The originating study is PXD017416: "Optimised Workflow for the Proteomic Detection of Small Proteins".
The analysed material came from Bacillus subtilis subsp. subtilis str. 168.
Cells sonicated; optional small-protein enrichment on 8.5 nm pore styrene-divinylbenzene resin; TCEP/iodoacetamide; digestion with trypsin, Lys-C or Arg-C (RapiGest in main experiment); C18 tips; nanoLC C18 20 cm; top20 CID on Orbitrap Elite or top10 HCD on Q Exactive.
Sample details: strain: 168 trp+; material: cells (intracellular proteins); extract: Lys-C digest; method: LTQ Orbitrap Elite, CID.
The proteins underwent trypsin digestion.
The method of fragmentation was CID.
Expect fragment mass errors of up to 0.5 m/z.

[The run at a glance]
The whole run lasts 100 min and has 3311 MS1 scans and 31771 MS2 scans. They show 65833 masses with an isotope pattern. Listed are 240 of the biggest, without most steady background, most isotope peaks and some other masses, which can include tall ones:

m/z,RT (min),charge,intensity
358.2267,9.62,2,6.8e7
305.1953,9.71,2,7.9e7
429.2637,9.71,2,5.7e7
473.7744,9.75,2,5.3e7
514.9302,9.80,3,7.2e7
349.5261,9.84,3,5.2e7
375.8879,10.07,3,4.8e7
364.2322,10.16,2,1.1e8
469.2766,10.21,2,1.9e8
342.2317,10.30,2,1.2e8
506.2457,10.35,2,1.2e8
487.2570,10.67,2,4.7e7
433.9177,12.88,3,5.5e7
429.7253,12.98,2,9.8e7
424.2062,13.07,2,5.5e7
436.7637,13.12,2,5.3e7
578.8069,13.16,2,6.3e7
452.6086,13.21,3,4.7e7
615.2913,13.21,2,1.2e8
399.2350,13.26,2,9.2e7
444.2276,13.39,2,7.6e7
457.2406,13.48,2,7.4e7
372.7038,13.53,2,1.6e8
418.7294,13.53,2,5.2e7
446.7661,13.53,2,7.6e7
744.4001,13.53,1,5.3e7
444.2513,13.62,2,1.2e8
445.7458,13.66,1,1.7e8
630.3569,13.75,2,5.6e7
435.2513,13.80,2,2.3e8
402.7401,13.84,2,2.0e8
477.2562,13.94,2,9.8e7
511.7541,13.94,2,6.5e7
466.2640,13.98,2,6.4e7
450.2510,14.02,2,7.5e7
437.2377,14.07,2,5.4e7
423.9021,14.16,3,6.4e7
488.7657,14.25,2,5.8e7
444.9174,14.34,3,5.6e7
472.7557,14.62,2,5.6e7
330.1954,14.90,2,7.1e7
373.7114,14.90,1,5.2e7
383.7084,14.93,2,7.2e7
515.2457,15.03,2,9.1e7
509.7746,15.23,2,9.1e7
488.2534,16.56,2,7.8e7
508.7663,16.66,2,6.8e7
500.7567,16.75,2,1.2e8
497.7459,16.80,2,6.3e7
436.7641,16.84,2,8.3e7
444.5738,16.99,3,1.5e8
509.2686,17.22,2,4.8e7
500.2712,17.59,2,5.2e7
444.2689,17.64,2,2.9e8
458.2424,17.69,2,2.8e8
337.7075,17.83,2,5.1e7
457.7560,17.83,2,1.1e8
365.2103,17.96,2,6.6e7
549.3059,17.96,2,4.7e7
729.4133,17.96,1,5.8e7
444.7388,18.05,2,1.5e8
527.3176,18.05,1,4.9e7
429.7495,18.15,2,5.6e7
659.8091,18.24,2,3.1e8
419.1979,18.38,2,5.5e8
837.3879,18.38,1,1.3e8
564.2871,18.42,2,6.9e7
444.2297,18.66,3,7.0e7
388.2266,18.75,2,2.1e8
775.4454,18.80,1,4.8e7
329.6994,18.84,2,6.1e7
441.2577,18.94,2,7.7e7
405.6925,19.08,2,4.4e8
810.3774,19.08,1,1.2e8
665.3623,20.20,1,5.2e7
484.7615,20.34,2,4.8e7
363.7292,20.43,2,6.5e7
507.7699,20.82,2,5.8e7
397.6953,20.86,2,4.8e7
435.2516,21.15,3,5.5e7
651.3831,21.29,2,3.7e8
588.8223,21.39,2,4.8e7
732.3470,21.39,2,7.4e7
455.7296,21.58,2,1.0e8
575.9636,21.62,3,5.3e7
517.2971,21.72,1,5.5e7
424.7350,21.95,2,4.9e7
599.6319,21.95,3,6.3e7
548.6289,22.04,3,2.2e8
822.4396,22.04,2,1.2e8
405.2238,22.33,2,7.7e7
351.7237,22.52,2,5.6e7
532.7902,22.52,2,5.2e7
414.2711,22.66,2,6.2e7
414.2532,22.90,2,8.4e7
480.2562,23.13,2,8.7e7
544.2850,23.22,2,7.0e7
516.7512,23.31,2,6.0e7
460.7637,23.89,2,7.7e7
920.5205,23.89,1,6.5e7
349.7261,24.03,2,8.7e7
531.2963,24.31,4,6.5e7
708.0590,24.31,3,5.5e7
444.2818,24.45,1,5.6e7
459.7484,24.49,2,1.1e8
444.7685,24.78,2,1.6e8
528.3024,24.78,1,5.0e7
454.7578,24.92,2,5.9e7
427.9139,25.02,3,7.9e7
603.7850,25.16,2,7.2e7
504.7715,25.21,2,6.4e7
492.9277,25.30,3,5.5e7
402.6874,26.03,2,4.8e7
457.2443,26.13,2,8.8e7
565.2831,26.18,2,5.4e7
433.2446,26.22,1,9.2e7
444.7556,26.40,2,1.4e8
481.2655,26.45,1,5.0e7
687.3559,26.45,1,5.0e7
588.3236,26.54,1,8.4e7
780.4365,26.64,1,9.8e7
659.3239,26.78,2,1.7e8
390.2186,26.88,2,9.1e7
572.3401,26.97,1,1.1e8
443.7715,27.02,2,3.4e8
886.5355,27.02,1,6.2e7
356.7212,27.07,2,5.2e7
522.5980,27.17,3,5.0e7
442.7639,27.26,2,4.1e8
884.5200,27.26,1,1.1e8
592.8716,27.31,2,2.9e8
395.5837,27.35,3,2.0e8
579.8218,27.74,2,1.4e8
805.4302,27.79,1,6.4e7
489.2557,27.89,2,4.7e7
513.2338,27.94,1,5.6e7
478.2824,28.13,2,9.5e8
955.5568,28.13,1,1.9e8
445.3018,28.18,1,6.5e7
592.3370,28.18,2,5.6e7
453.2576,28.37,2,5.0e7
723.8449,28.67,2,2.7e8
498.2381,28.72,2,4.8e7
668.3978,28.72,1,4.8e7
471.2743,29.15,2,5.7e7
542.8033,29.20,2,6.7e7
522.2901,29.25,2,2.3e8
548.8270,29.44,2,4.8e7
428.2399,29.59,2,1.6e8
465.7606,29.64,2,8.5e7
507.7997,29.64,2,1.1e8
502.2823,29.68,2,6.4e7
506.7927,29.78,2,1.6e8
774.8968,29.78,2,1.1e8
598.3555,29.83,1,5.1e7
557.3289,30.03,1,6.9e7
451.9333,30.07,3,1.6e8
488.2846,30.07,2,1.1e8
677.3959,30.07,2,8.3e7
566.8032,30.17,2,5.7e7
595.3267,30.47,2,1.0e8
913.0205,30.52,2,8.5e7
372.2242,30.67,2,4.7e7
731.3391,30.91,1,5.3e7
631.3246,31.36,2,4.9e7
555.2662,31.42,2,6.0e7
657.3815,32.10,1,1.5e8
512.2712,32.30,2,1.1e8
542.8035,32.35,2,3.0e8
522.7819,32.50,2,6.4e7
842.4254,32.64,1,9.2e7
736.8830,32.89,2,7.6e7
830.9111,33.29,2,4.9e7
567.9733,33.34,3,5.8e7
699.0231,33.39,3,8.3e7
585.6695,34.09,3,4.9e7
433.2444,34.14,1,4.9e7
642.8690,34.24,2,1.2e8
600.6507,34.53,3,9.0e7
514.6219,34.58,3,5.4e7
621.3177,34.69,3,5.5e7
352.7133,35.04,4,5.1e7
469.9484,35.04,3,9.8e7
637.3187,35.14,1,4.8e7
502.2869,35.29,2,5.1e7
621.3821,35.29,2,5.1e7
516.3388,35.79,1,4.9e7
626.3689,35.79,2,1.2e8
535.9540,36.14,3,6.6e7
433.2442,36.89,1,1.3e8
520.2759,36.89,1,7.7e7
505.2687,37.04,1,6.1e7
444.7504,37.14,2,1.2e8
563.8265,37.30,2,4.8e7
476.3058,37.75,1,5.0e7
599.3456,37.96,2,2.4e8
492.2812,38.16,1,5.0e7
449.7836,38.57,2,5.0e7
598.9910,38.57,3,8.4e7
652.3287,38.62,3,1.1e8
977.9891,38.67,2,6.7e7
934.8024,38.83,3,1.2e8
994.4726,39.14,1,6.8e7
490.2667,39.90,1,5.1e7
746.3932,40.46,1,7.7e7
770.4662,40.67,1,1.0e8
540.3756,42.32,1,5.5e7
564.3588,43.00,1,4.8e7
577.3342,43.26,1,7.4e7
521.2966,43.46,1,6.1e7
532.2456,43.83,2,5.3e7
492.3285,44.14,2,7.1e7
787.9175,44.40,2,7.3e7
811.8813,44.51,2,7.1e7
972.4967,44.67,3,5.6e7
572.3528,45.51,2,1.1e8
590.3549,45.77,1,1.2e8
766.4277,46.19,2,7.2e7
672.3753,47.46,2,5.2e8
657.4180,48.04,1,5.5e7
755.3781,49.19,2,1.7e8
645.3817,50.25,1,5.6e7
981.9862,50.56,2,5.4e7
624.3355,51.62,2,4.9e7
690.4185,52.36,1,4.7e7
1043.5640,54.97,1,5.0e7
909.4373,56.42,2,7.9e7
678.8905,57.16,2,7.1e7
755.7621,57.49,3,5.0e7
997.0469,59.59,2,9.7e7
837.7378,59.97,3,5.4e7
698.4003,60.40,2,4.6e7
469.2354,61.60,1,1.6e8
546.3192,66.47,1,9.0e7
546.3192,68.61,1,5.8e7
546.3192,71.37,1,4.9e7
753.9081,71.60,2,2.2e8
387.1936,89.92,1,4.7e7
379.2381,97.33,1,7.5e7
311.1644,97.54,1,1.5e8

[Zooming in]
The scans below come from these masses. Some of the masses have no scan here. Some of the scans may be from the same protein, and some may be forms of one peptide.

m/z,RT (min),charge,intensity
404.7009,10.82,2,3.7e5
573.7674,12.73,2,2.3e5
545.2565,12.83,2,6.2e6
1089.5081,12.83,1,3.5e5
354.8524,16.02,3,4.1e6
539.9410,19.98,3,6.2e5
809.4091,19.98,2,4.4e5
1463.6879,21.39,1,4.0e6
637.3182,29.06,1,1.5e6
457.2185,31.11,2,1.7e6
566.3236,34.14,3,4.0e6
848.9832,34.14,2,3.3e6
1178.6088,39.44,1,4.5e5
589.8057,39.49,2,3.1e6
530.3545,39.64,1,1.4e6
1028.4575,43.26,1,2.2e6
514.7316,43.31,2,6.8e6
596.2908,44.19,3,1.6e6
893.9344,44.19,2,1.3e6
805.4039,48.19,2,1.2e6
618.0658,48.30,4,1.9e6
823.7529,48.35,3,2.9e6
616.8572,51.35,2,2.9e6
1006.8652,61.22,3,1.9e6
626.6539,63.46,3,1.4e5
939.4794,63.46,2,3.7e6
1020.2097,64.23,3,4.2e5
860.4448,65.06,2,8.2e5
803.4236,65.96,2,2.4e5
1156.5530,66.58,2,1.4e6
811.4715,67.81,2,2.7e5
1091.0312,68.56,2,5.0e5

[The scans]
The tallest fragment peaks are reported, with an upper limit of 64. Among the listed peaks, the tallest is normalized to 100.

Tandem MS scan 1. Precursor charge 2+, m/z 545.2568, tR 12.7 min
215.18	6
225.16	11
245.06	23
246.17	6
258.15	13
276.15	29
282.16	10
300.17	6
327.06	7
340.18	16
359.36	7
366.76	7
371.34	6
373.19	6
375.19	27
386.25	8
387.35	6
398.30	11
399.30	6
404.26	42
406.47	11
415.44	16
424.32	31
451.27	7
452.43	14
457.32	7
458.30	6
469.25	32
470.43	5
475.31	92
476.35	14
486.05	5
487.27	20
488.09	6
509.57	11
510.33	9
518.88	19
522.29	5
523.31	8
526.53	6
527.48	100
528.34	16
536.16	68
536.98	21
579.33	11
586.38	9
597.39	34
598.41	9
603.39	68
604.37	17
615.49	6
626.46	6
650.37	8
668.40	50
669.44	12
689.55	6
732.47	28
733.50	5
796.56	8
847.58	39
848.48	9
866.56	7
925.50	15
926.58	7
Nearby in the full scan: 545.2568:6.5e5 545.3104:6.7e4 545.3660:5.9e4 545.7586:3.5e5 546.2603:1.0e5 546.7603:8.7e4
Rank 1: ELDEQAQEK
Certainty: 99%
Also possible: none close
What each peak is:
m/z 276.15: y2 +EK
m/z 404.26: y3 +Q
m/z 475.31: y4 +A
m/z 603.39: y5 +Q
m/z 732.47: y6 +E
m/z 366.76: y6^2+
m/z 847.58: y7 +D
m/z 424.32: y7^2+
m/z 487.27: b4
m/z 258.15: y2-18
m/z 386.25: y3-18
m/z 457.32: y4-18
m/z 586.38: y5-17
m/z 225.16: b2-18
m/z 340.18: b3-18
m/z 469.25: b4-18
m/z 597.39: b5-18
m/z 668.40: b6-18
m/z 925.50: b8-18
m/z 215.18: a2
m/z 536.16: precursor-18^2+
m/z 470.43: b4-18 isotope
m/z 476.35: y4 isotope
m/z 488.09: b4 isotope
m/z 598.41: b5-18 isotope
m/z 604.37: y5 isotope
m/z 669.44: b6-18 isotope
m/z 733.50: y6 isotope
m/z 848.48: y7 isotope
m/z 926.58: b8-18 isotope

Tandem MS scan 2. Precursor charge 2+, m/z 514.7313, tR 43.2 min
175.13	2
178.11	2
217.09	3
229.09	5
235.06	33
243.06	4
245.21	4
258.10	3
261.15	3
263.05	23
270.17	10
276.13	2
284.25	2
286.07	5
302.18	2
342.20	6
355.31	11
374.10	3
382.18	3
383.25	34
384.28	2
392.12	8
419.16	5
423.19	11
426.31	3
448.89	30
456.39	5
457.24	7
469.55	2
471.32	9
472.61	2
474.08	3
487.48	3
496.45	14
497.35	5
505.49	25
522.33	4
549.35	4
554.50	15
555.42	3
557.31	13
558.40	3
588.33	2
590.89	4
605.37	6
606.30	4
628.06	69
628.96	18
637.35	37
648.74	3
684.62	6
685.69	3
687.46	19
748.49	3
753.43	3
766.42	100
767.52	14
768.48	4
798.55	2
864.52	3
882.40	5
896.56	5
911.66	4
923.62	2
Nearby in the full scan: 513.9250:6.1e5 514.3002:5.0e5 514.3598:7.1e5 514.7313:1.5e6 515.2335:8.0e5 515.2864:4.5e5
Rank 1: DFEDVFEK
Certainty: 99%
Also possible: none close
What each peak is:
m/z 276.13: y2 +EK
m/z 423.19: y3 +F
m/z 522.33: y4 +V
m/z 637.35: y5 +D
m/z 766.42: y6 +E
m/z 457.24: y7^2+ +F
m/z 263.05: b2 +DF
m/z 392.12: b3 +E
m/z 753.43: b6 +DVF
m/z 882.40: b7 +E
m/z 258.10: y2-18
m/z 374.10: b3-18
m/z 235.06: a2
m/z 505.49: precursor-18^2+
m/z 767.52: y6 isotope

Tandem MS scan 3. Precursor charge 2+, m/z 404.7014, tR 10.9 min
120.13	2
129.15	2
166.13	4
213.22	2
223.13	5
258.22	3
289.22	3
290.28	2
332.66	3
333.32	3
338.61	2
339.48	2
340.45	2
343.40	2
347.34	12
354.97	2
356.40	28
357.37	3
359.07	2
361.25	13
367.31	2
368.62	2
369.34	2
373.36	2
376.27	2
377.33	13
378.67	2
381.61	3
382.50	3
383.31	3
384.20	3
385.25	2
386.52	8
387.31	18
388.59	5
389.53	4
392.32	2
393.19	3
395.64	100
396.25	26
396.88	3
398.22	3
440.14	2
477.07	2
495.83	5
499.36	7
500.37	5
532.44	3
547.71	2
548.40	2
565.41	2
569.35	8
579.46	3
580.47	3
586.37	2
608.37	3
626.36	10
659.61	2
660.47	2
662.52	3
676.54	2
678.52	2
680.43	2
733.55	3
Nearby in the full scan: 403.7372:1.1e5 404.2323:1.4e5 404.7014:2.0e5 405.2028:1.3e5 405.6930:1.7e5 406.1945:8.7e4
Rank 1: QTRAEGF
Certainty: 95%
Also possible: none close
What each peak is:
m/z 166.13: y1 +F
m/z 223.13: y2 +G
m/z 579.46: y5 +RAE
m/z 386.52: b3 +QTR
m/z 586.37: b5 +AE
m/z 213.22: b2-17
m/z 369.34: b3-17
m/z 569.35: b5-17
m/z 626.36: b6-17
m/z 395.64: precursor-18^2+
m/z 120.13: imm(F)

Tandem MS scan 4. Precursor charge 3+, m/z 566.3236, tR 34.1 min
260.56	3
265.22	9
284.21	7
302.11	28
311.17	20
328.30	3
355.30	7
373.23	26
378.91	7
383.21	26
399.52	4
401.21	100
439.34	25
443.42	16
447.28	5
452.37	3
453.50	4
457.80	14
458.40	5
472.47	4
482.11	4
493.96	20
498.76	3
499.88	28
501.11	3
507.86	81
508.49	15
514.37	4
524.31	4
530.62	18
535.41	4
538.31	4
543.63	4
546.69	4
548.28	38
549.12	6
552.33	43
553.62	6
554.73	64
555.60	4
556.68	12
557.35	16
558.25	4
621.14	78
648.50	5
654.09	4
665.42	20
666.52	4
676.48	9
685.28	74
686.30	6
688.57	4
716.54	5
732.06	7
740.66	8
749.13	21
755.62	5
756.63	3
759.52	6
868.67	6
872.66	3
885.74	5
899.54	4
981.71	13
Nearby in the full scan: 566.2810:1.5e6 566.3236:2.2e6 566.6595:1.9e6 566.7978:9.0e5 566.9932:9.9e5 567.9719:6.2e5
Rank 1: EAQQLIEEQRVLLK
Certainty: 99%
Also possible: none close
What each peak is:
m/z 373.23: y3 +LLK
m/z 472.47: y4 +V
m/z 885.74: y7 +EQR
m/z 443.42: y7^2+
m/z 507.86: y8^2+ +E
m/z 621.14: y10^2+ +LI
m/z 685.28: y11^2+ +Q
m/z 749.13: y12^2+ +Q
m/z 499.88: y12^3+
m/z 535.41: b9^2+
m/z 355.30: y3-18
m/z 311.17: b3-18
m/z 439.34: b4-18
m/z 552.33: b5-18
m/z 665.42: b6-18
m/z 666.52: b6-18 isotope

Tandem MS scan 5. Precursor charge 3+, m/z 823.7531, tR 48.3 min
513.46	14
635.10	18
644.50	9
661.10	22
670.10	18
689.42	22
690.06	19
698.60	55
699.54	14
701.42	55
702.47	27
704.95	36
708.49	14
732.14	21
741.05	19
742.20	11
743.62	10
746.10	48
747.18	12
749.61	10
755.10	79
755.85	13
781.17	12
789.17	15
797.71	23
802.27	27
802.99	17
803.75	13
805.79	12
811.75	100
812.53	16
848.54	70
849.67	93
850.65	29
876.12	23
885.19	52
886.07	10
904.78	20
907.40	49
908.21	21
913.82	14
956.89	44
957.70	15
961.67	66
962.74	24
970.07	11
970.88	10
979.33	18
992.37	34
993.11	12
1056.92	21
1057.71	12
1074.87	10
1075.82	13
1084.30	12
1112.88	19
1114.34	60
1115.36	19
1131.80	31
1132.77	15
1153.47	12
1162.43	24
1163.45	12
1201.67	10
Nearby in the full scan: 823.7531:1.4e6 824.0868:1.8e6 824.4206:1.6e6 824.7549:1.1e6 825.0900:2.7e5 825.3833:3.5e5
Rank 1: ELDEAVDGRSEHGLLFGMPIGVK
Certainty: 99%
Also possible: none close
What each peak is:
m/z 513.46: y5
m/z 644.50: y6 +M
m/z 701.42: y7 +G
m/z 848.54: y8 +F
m/z 961.67: y9 +L
m/z 1074.87: y10 +L
m/z 1131.80: y11 +G
m/z 635.10: y12^2+ +H
m/z 849.67: y16^2+
m/z 907.40: y17^2+ +D
m/z 956.89: y18^2+ +V
m/z 992.37: y19^2+ +A
m/z 1056.92: y20^2+ +E
m/z 704.95: y20^3+
m/z 1114.34: y21^2+ +D
m/z 1201.67: b11
m/z 670.10: b12^2+ +H
m/z 698.60: b13^2+ +G
m/z 755.10: b14^2+ +L
m/z 811.75: b15^2+ +L
m/z 885.19: b16^2+ +F
m/z 913.82: b17^2+ +G
m/z 979.33: b18^2+ +M
m/z 1084.30: b20^2+ +PI
m/z 1112.88: b21^2+ +G
m/z 746.10: b14-18^2+
m/z 702.47: y7 isotope
m/z 962.74: y9 isotope
m/z 1132.77: y11 isotope

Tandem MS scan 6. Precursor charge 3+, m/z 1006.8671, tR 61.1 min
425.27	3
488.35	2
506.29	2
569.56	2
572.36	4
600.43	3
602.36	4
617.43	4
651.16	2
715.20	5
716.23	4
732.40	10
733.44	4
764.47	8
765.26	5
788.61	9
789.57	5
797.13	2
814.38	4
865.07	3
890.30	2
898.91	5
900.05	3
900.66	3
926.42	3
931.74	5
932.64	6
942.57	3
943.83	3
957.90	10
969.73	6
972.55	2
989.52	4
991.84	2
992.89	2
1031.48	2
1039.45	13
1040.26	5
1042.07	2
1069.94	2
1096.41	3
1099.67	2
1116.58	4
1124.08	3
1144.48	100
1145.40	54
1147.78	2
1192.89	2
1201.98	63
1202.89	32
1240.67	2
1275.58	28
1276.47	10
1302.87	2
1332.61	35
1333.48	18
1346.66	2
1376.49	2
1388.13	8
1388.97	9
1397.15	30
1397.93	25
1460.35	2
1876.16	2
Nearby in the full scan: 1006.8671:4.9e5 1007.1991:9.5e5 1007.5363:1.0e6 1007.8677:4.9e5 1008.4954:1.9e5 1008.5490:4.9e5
Rank 1: ILENFDPIYDATVVQRLQDAEAVTIGK
Certainty: 99%
Also possible: none close
What each peak is:
m/z 788.61: y8
m/z 1031.48: y10 +QD
m/z 764.47: y14^2+
m/z 957.90: y18^2+
m/z 1039.45: y19^2+ +Y
m/z 1201.98: y22^2+ +DPI
m/z 1275.58: y23^2+ +F
m/z 1332.61: y24^2+ +N
m/z 1397.15: y25^2+ +E
m/z 931.74: y25^3+
m/z 617.43: b5
m/z 732.40: b6 +D
m/z 942.57: b8 +PI
m/z 1144.48: y11 or y21^2+
m/z 733.44: b6 isotope
m/z 789.57: y8 isotope

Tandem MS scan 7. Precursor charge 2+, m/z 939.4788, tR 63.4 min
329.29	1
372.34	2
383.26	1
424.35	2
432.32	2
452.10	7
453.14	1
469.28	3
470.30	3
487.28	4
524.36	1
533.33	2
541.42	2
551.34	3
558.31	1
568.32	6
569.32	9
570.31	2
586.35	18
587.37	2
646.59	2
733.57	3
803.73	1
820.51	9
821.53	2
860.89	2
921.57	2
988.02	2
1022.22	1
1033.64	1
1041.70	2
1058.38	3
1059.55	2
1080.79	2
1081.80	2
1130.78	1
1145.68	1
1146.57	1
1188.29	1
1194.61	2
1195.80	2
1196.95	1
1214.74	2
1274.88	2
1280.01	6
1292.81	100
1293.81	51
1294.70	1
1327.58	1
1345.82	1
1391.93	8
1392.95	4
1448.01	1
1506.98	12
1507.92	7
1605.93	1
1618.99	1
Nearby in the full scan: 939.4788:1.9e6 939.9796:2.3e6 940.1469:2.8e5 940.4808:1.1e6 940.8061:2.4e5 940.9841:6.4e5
Rank 1: SANVDVPDFLSSLTGDIK
Certainty: 99%
Also possible: none close
What each peak is:
m/z 533.33: y5
m/z 733.57: y7 +SL
m/z 820.51: y8 +S
m/z 1080.79: y10 +FL
m/z 1292.81: y12 +PD
m/z 1391.93: y13 +V
m/z 1506.98: y14 +D
m/z 487.28: b5
m/z 586.35: b6 +V
m/z 1058.38: b10
m/z 1274.88: y12-18
m/z 469.28: b5-18
m/z 568.32: b6-18
m/z 569.32: b6-17
m/z 1041.70: b10-17
m/z 570.31: b6-17 isotope
m/z 587.37: b6 isotope
m/z 821.53: y8 isotope
m/z 1059.55: b10 isotope
m/z 1081.80: y10 isotope
m/z 1293.81: y12 isotope
m/z 1392.95: y13 isotope
m/z 1507.92: y14 isotope

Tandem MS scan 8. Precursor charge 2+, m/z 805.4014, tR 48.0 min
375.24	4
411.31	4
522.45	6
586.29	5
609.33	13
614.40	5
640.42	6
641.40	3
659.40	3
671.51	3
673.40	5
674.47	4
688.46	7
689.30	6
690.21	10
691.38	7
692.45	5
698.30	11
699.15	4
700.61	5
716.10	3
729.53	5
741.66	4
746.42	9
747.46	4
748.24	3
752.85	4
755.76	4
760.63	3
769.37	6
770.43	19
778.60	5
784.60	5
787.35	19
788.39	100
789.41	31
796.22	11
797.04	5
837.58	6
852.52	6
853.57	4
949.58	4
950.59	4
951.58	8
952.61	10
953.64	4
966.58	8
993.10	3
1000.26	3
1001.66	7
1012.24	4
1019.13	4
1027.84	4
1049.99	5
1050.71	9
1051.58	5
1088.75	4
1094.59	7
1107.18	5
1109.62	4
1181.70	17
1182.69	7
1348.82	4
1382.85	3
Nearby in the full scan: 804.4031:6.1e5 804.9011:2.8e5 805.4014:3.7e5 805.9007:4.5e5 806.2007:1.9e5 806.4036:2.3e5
Rank 1: DVTLSQEDISFIDK
Certainty: 99%
Also possible: none close
What each peak is:
m/z 375.24: y3 +IDK
m/z 522.45: y4 +F
m/z 609.33: y5 +S
m/z 837.58: y7 +DI
m/z 966.58: y8 +E
m/z 1094.59: y9 +Q
m/z 1181.70: y10 +S
m/z 698.30: y12^2+ +TL
m/z 1001.66: b9
m/z 1088.75: b10 +S
m/z 1348.82: b12 +FI
m/z 949.58: y8-17
m/z 411.31: b4-18
m/z 796.22: precursor-18^2+
m/z 1182.69: y10 isotope

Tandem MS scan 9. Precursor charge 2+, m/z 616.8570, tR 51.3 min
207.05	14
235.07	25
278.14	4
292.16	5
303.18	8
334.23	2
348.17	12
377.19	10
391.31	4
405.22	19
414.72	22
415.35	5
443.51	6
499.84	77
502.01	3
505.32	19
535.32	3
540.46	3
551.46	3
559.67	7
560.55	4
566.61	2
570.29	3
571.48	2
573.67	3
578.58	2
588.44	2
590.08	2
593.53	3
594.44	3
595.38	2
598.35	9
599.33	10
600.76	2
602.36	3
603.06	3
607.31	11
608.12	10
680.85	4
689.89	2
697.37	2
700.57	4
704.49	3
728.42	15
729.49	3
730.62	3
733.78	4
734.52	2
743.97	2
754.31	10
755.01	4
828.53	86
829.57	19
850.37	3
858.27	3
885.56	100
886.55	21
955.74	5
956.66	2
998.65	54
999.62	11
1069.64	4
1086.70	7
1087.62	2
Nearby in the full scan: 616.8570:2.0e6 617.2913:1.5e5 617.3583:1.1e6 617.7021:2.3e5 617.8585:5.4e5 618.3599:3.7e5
Rank 1: YALGPLLNIMK
Certainty: 99%
Also possible: none close
What each peak is:
m/z 278.14: y2 +MK
m/z 391.31: y3 +I
m/z 505.32: y4 +N
m/z 828.53: y7 +PLL
m/z 414.72: y7^2+
m/z 885.56: y8 +G
m/z 998.65: y9 +L
m/z 499.84: y9^2+
m/z 535.32: y10^2+ +A
m/z 235.07: b2 +YA
m/z 348.17: b3 +L
m/z 405.22: b4 +G
m/z 728.42: b7 +PLL
m/z 1086.70: b10 +NIM
m/z 207.05: a2
m/z 377.19: a4
m/z 729.49: b7 isotope
m/z 829.57: y7 isotope
m/z 886.55: y8 isotope
m/z 999.62: y9 isotope
m/z 1087.62: b10 isotope

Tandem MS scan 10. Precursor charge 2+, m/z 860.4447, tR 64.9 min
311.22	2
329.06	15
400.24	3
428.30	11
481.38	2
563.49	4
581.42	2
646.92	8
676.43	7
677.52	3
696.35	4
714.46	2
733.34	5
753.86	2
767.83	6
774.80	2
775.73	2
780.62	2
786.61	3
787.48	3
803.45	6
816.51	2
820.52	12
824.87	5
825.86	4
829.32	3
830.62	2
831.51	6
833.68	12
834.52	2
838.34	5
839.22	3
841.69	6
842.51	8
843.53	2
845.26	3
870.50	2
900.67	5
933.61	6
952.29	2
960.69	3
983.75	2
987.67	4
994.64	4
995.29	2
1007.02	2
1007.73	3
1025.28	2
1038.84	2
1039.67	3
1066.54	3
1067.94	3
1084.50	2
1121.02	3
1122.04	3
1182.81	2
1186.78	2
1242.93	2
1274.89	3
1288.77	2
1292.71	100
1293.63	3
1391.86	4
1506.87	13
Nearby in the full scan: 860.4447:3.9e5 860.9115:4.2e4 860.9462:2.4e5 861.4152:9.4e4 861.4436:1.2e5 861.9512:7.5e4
Compared with scan 7, this peptide measures about 158.07 Da lighter. The peaks in common include that scan's y7, y8, y12, y13 and y14. Shifted by that mass: that scan's b5 to 329.06 (b3 here), b6 to 428.30 (b4 here), b10 to 900.67 (b8 here).
Rank 1: NVDVPDFLSSLTGDIK
Certainty: 99%
Also possible: none close
What each peak is:
m/z 733.34: y7
m/z 820.52: y8 +S
m/z 933.61: y9 +L
m/z 1292.71: y12 +PDF
m/z 646.92: y12^2+
m/z 1391.86: y13 +V
m/z 1506.87: y14 +D
m/z 329.06: b3 +NVD
m/z 428.30: b4 +V
m/z 787.48: b7 +PDF
m/z 900.67: b8 +L
m/z 987.67: b9 +S
m/z 1288.77: b12 +SLT
m/z 311.22: b3-18
m/z 400.24: a4
m/z 1293.63: y12 isotope

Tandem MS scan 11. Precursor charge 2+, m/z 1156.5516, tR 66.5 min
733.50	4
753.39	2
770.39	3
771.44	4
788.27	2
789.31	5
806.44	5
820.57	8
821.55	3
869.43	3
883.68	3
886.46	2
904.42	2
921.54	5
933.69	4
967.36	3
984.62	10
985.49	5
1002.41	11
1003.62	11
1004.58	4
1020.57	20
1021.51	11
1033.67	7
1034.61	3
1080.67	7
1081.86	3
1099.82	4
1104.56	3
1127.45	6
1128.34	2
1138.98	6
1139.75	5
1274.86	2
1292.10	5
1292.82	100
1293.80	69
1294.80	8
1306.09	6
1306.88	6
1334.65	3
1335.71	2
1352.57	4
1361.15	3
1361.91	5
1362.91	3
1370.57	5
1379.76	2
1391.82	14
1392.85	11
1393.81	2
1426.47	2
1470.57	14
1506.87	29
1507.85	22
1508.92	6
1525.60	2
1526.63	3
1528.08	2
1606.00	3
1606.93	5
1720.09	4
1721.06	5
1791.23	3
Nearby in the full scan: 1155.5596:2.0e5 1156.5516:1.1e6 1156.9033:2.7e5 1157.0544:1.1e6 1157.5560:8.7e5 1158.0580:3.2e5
Compared with scan 7, this peptide measures about 434.15 Da heavier. Recurring here: that scan's y7, y8, y10, y12, y13 and y14. Shifted by that mass: that scan's b5 to 921.54 (b9 here), b6 to 1020.57 (b10 here).
Rank 1: MDSTSANVDVPDFLSSLTGDIK
Certainty: 99%
Also possible: none close
What each peak is:
m/z 733.50: y7
m/z 820.57: y8 +S
m/z 933.69: y9 +L
m/z 1080.67: y10 +F
m/z 1292.82: y12 +PD
m/z 1391.82: y13 +V
m/z 1506.87: y14 +D
m/z 1606.00: y15 +V
m/z 1720.09: y16 +N
m/z 1033.67: y20^2+
m/z 806.44: b8
m/z 921.54: b9 +D
m/z 1020.57: b10 +V
m/z 1379.76: b13 +PDF
m/z 1274.86: y12-18
m/z 789.31: b8-17
m/z 904.42: b9-17
m/z 1002.41: b10-18
m/z 821.55: y8 isotope
m/z 1021.51: b10 isotope
m/z 1081.86: y10 isotope
m/z 1293.80: y12 isotope
m/z 1392.85: y13 isotope
m/z 1507.85: y14 isotope
m/z 1721.06: y16 isotope

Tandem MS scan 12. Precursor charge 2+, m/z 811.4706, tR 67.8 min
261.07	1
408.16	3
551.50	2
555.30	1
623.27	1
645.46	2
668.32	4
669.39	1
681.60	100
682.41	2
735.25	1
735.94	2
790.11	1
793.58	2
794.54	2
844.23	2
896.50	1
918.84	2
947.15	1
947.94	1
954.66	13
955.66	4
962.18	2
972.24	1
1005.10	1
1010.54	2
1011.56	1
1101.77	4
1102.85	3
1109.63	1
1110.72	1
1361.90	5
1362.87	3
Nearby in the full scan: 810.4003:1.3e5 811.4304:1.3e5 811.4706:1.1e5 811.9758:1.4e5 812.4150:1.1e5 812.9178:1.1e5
Rank 1: FIPYFPLVSGLLAGK
Certainty: 85%
Also possible: none close
What each peak is:
m/z 954.66: y10
m/z 1101.77: y11 +F
m/z 551.50: y11^2+
m/z 1361.90: y13 +PY
m/z 681.60: y13^2+
m/z 668.32: b5
m/z 669.39: b5 isotope
m/z 955.66: y10 isotope
m/z 1102.85: y11 isotope
m/z 1362.87: y13 isotope

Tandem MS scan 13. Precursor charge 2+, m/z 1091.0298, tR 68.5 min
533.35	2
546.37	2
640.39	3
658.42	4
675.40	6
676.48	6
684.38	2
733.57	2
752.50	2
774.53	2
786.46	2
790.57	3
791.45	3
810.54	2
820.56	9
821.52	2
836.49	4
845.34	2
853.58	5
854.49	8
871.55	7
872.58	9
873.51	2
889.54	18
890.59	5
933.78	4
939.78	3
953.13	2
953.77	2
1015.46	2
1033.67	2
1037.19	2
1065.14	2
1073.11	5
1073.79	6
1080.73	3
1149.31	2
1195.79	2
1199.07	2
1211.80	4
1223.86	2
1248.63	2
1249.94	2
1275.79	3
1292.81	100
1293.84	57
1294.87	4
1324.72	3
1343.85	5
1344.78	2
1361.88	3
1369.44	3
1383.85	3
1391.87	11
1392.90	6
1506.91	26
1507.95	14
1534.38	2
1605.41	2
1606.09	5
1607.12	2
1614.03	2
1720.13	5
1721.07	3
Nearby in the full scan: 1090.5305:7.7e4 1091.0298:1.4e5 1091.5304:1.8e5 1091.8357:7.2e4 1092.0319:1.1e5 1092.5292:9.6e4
Compared with scan 11, the neutral mass is about 131.04 Da lighter. Shared peaks include scan 11's y9, y10, y12, y13, y14, y15, y16 and y20^2+. Shifted by that mass: scan 11's b8 to 675.40 (b7 here), b9 to 790.57 (b8 here), b10 to 889.54 (b9 here), b13 to 1248.63 (b12 here).
Rank 1: DSTSANVDVPDFLSSLTGDIK
Certainty: 99%
Also possible: none close
What each peak is:
m/z 533.35: y5
m/z 733.57: y7 +SL
m/z 820.56: y8 +S
m/z 933.78: y9 +L
m/z 1080.73: y10 +F
m/z 1195.79: y11 +D
m/z 1292.81: y12 +P
m/z 1391.87: y13 +V
m/z 1506.91: y14 +D
m/z 1606.09: y15 +V
m/z 1720.13: y16 +N
m/z 939.78: y18^2+ +SA
m/z 1033.67: y20^2+ +ST
m/z 675.40: b7
m/z 790.57: b8 +D
m/z 889.54: b9 +V
m/z 1248.63: b12 +PDF
m/z 1361.88: b13 +L
m/z 1275.79: y12-17
m/z 658.42: b7-17
m/z 871.55: b9-18
m/z 872.58: b9-17
m/z 1343.85: b13-18
m/z 821.52: y8 isotope
m/z 873.51: b9-17 isotope
m/z 890.59: b9 isotope
m/z 1293.84: y12 isotope
m/z 1392.90: y13 isotope
m/z 1507.95: y14 isotope
m/z 1607.12: y15 isotope
m/z 1721.07: y16 isotope

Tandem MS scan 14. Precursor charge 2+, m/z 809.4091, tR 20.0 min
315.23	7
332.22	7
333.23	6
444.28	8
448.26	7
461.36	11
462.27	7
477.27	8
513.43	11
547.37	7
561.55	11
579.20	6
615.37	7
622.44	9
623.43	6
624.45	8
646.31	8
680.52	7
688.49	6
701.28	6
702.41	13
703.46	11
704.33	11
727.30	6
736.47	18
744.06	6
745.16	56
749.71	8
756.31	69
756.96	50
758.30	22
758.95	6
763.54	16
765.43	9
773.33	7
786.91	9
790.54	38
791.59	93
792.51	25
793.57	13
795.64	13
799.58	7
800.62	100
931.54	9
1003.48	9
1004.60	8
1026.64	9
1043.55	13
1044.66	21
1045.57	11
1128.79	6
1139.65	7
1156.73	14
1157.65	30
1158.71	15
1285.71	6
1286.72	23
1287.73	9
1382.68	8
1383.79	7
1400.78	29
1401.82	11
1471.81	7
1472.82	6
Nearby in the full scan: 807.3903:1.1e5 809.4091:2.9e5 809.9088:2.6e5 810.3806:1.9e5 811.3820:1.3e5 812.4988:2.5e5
Rank 1: EARQ[Deamidated]ESQTLIENAK
Certainty: 90%
Also possible: none close
What each peak is:
m/z 332.22: y3 +NAK
m/z 461.36: y4 +E
m/z 745.16: y13^2+
m/z 615.37: b5
m/z 702.41: b6 +S
m/z 931.54: b8 +QT
m/z 1044.66: b9 +L
m/z 1157.65: b10 +I
m/z 1286.72: b11 +E
m/z 1400.78: b12 +N
m/z 315.23: y3-17
m/z 444.28: y4-17
m/z 622.44: y11-18^2+
m/z 1026.64: b9-18
m/z 1139.65: b10-18
m/z 1382.68: b12-18
m/z 800.62: precursor-18^2+
m/z 1045.57: b9 isotope
m/z 1158.71: b10 isotope
m/z 1287.73: b11 isotope
m/z 1401.82: b12 isotope

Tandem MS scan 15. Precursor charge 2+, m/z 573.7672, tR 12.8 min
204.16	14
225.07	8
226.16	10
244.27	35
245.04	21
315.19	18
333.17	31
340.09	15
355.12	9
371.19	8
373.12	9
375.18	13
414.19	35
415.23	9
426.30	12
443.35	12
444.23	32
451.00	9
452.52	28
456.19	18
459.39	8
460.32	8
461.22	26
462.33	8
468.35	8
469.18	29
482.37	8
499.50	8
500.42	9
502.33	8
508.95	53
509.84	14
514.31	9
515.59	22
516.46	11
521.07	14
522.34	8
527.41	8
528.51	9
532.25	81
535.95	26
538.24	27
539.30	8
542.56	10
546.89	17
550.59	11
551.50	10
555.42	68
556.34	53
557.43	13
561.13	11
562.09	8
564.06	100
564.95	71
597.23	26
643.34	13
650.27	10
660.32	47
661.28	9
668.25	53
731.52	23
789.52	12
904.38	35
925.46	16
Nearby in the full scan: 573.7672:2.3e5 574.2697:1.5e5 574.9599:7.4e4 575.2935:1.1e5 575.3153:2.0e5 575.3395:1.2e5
Compared with scan 1, this peptide measures about 57.02 Da heavier. Shifted by that mass: scan 1's y2 to 333.17, y3 to 461.22, y4 to 532.25, y5 to 660.32, y7 to 904.38.
Rank 1: ELDEQAQE[Carbamidomethyl]K
Certainty: 50%
Also possible: ELDEQAQEK[Carbamidomethyl] 20%
The fragments leave the site open.
What each peak is for the first candidate:
m/z 333.17: y2 +E[Carbamidomethyl]K
m/z 461.22: y3 +Q
m/z 532.25: y4 +A
m/z 660.32: y5 +Q
m/z 904.38: y7 +DE
m/z 315.19: y2-18
m/z 643.34: y5-17
m/z 225.07: b2-18
m/z 340.09: b3-18
m/z 469.18: b4-18
m/z 597.23: b5-18
m/z 668.25: b6-18
m/z 462.33: y3 isotope
m/z 661.28: y5 isotope

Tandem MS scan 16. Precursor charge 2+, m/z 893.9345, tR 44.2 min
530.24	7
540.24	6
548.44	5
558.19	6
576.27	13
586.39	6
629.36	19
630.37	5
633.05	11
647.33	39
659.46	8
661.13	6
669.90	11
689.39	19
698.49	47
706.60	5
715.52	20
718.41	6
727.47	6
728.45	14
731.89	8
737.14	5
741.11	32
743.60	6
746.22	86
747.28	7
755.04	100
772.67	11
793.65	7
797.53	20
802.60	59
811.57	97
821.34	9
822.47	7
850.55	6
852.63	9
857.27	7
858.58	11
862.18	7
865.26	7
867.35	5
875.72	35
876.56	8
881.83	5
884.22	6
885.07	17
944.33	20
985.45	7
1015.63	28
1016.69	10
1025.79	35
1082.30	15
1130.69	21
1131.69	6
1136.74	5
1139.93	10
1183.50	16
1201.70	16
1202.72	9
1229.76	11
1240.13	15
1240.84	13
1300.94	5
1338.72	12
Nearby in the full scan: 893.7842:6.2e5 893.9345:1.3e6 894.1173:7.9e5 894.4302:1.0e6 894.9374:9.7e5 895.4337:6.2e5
Relative to scan 5, the neutral mass is about 682.38 Da lighter. Shared peaks include scan 5's b11, b12^2+, b14^2+ and b15^2+.
Rank 1: ELDEAVDGRSEHGLLF
Certainty: 99%
Also possible: none close
What each peak is:
m/z 586.39: y5
m/z 715.52: y6 +E
m/z 802.60: y7 +S
m/z 1015.63: y9 +GR
m/z 1130.69: y10 +D
m/z 1229.76: y11 +V
m/z 985.45: b9
m/z 1201.70: b11 +SE
m/z 1338.72: b12 +H
m/z 669.90: b12^2+
m/z 755.04: b14^2+ +GL
m/z 811.57: b15^2+ +L
m/z 629.36: a6
m/z 698.49: b13^2+ or y6-17
m/z 885.07: precursor-18^2+
m/z 1016.69: y9 isotope
m/z 1131.69: y10 isotope
m/z 1202.72: b11 isotope

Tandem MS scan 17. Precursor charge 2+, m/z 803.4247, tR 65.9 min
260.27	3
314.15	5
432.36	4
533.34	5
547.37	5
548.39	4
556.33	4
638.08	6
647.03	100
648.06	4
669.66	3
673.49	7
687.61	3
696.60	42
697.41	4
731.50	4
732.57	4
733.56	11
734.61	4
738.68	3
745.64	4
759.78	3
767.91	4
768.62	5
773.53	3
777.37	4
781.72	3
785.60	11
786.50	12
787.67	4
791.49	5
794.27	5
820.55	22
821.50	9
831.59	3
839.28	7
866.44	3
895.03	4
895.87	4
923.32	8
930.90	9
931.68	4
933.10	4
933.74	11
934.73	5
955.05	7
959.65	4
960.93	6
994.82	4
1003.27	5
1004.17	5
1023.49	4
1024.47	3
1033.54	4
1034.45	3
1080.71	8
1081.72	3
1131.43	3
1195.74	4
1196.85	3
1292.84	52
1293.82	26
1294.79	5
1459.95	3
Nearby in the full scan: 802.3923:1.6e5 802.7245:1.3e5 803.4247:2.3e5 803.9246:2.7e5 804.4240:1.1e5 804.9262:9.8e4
Relative to scan 10, this peptide measures about 114.04 Da lighter. The peaks in common include that scan's y7, y8, y9, y12 and y12^2+. Shifted by that mass: that scan's b4 to 314.15 (b3 here), b7 to 673.49 (b6 here), b8 to 786.50 (b7 here).
Rank 1: VDVPDFLSSLTGDIK
Certainty: 99%
Also possible: none close
What each peak is:
m/z 260.27: y2 +IK
m/z 432.36: y4 +GD
m/z 533.34: y5 +T
m/z 733.56: y7 +SL
m/z 820.55: y8 +S
m/z 933.74: y9 +L
m/z 1080.71: y10 +F
m/z 1195.74: y11 +D
m/z 1292.84: y12 +P
m/z 647.03: y12^2+
m/z 696.60: y13^2+ +V
m/z 314.15: b3 +VDV
m/z 673.49: b6 +PDF
m/z 786.50: b7 +L
m/z 1459.95: b14
m/z 768.62: b7-18
m/z 734.61: y7 isotope
m/z 787.67: b7 isotope
m/z 821.50: y8 isotope
m/z 934.73: y9 isotope
m/z 1081.72: y10 isotope
m/z 1196.85: y11 isotope
m/z 1293.82: y12 isotope

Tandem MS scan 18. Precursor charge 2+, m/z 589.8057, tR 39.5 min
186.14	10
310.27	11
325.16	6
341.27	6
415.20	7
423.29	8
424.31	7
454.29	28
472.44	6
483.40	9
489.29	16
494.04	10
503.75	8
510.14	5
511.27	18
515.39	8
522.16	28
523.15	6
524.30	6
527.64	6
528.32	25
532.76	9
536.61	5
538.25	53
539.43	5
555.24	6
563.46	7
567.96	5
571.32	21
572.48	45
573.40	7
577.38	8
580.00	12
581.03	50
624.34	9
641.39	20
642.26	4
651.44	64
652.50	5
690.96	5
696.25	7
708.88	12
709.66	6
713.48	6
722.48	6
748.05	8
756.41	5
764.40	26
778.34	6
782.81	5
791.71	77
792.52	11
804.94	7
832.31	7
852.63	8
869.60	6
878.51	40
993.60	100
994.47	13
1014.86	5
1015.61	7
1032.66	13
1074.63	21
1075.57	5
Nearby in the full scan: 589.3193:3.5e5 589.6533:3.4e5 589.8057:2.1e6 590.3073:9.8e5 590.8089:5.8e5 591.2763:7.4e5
Rank 1: NADNLIDLYK
Certainty: 99%
Also possible: none close
What each peak is:
m/z 310.27: y2 +YK
m/z 423.29: y3 +L
m/z 538.25: y4 +D
m/z 651.44: y5 +I
m/z 764.40: y6 +L
m/z 878.51: y7 +N
m/z 993.60: y8 +D
m/z 532.76: y9^2+ +A
m/z 186.14: b2 +NA
m/z 415.20: b4 +DN
m/z 528.32: b5 +L
m/z 641.39: b6 +I
m/z 756.41: b7 +D
m/z 869.60: b8 +L
m/z 1032.66: b9 +Y
m/z 511.27: b5-17
m/z 624.34: b6-17
m/z 1015.61: b9-17
m/z 581.03: precursor-18^2+
m/z 539.43: y4 isotope
m/z 642.26: b6 isotope
m/z 652.50: y5 isotope
m/z 994.47: y8 isotope

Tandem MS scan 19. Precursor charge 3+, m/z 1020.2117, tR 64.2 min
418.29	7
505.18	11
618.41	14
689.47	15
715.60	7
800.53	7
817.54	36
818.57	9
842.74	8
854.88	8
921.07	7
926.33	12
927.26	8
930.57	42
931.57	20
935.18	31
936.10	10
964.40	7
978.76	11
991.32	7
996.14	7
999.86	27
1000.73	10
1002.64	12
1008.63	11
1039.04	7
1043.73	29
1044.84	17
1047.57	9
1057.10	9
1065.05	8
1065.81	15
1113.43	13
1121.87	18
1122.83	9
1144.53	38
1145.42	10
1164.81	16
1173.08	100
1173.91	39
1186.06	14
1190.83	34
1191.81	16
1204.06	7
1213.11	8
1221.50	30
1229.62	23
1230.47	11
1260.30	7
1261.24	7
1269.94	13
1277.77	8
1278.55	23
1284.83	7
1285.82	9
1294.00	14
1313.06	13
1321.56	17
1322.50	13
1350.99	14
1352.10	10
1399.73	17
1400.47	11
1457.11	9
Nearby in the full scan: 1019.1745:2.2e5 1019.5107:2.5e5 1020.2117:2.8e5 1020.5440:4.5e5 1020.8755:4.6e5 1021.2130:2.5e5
Rank 1: ASSLDQIGPITRTVEDNAFLLQAISGVDK
Certainty: 99%
Also possible: none close
What each peak is:
m/z 418.29: y4
m/z 618.41: y6 +IS
m/z 689.47: y7 +A
m/z 817.54: y8 +Q
m/z 930.57: y9 +L
m/z 1043.73: y10 +L
m/z 1190.83: y11 +F
m/z 1039.04: y19^2+
m/z 1144.53: y21^2+ +PI
m/z 1173.08: y22^2+ +G
m/z 1229.62: y23^2+ +I
m/z 1350.99: y25^2+ +DQ
m/z 715.60: b7
m/z 842.74: b16^2+
m/z 935.18: b18^2+ +NA
m/z 1008.63: b19^2+ +F
m/z 1065.05: b20^2+ +L
m/z 1121.87: b21^2+ +L
m/z 1186.06: b22^2+ +Q
m/z 1221.50: b23^2+ +A
m/z 1277.77: b24^2+ +I
m/z 1321.56: b25^2+ +S
m/z 1399.73: b27^2+ +GV
m/z 1457.11: b28^2+ +D
m/z 800.53: y8-17
m/z 818.57: y8 isotope
m/z 931.57: y9 isotope
m/z 1044.84: y10 isotope
m/z 1191.81: y11 isotope

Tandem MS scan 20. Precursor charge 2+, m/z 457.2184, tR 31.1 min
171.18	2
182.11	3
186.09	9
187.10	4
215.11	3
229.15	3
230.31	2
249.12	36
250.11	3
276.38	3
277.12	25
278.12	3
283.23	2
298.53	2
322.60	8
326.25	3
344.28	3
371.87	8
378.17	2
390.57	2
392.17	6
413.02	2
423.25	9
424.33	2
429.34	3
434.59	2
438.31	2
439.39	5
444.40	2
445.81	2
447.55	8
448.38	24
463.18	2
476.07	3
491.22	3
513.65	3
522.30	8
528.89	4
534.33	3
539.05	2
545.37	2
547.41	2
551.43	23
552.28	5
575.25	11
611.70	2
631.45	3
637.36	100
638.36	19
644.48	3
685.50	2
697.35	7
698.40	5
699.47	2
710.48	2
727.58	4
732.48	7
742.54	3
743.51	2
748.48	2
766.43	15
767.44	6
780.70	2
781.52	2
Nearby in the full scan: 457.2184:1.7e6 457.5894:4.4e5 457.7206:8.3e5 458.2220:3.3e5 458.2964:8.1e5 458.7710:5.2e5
Compared with scan 2, this peptide measures about 115.03 Da lighter. Shared peaks include scan 2's y3, y4, y5 and y6. Shifted by that mass: scan 2's b3 to 277.12 (b2 here), b6 to 638.36 (b5 here).
Rank 1: FEDVFEK
Certainty: 99%
Also possible: none close
What each peak is:
m/z 423.25: y3 +FEK
m/z 522.30: y4 +V
m/z 637.36: y5 +D
m/z 766.43: y6 +E
m/z 277.12: b2 +FE
m/z 392.17: b3 +D
m/z 491.22: b4 +V
m/z 638.36: b5 +F
m/z 249.12: a2
m/z 448.38: precursor-18^2+
m/z 424.33: y3 isotope

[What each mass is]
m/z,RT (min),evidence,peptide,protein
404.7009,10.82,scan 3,QTRAEGF,gatA
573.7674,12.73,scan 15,ELDEQAQE[Carbamidomethyl]K (uncertain),"atpF, if the peptide is right"
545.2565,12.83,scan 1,ELDEQAQEK,atpF
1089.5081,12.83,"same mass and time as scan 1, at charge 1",ELDEQAQEK,atpF
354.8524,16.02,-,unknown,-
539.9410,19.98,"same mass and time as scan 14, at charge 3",EARQ[Deamidated]ESQTLIENAK,atpF
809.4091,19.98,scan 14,EARQ[Deamidated]ESQTLIENAK,atpF
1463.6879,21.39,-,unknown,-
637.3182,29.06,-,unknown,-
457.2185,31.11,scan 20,FEDVFEK,gatA
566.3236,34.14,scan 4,EAQQLIEEQRVLLK,atpF
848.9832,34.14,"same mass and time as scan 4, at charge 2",EAQQLIEEQRVLLK,atpF
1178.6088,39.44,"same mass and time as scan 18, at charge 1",NADNLIDLYK,gatA
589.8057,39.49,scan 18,NADNLIDLYK,gatA
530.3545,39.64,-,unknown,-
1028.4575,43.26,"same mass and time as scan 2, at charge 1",DFEDVFEK,gatA
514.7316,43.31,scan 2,DFEDVFEK,gatA
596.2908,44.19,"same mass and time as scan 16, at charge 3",ELDEAVDGRSEHGLLF,gatA
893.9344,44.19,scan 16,ELDEAVDGRSEHGLLF,gatA
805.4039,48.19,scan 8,DVTLSQEDISFIDK,iolS
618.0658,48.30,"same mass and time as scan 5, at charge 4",ELDEAVDGRSEHGLLFGMPIGVK,gatA
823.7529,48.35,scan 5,ELDEAVDGRSEHGLLFGMPIGVK,gatA
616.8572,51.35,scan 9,YALGPLLNIMK,atpF
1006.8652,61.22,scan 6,ILENFDPIYDATVVQRLQDAEAVTIGK,gatA
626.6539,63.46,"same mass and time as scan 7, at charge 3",SANVDVPDFLSSLTGDIK,gatA
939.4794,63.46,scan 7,SANVDVPDFLSSLTGDIK,gatA
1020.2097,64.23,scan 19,ASSLDQIGPITRTVEDNAFLLQAISGVDK,gatA
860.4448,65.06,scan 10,NVDVPDFLSSLTGDIK,gatA
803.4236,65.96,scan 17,VDVPDFLSSLTGDIK,gatA
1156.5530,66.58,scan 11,MDSTSANVDVPDFLSSLTGDIK,gatA
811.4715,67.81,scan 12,FIPYFPLVSGLLAGK,iolS
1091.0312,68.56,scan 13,DSTSANVDVPDFLSSLTGDIK,gatA

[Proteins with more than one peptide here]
- Scans 1, 4, 9 and 14: 4 peptides of ATP synthase subunit b (atpF, P37814). These scans cover residues 34-44, 63-90 and 149-157 of its 170 residues. Scan 15 may belong here too.
- Scans 2, 3, 5, 6, 7, 10, 11, 13, 16, 17, 18, 19 and 20: 13 peptides of Glutamyl-tRNA(Gln) amidotransferase subunit A (gatA, O06491). These scans cover residues 57-79, 95-121, 207-257, 335-351 and 388-395 of its 485 residues.
- Scans 8 and 12: 2 peptides of Aldo-keto reductase IolS (iolS, P46336). These scans cover residues 200-214 and 294-307 of its 310 residues.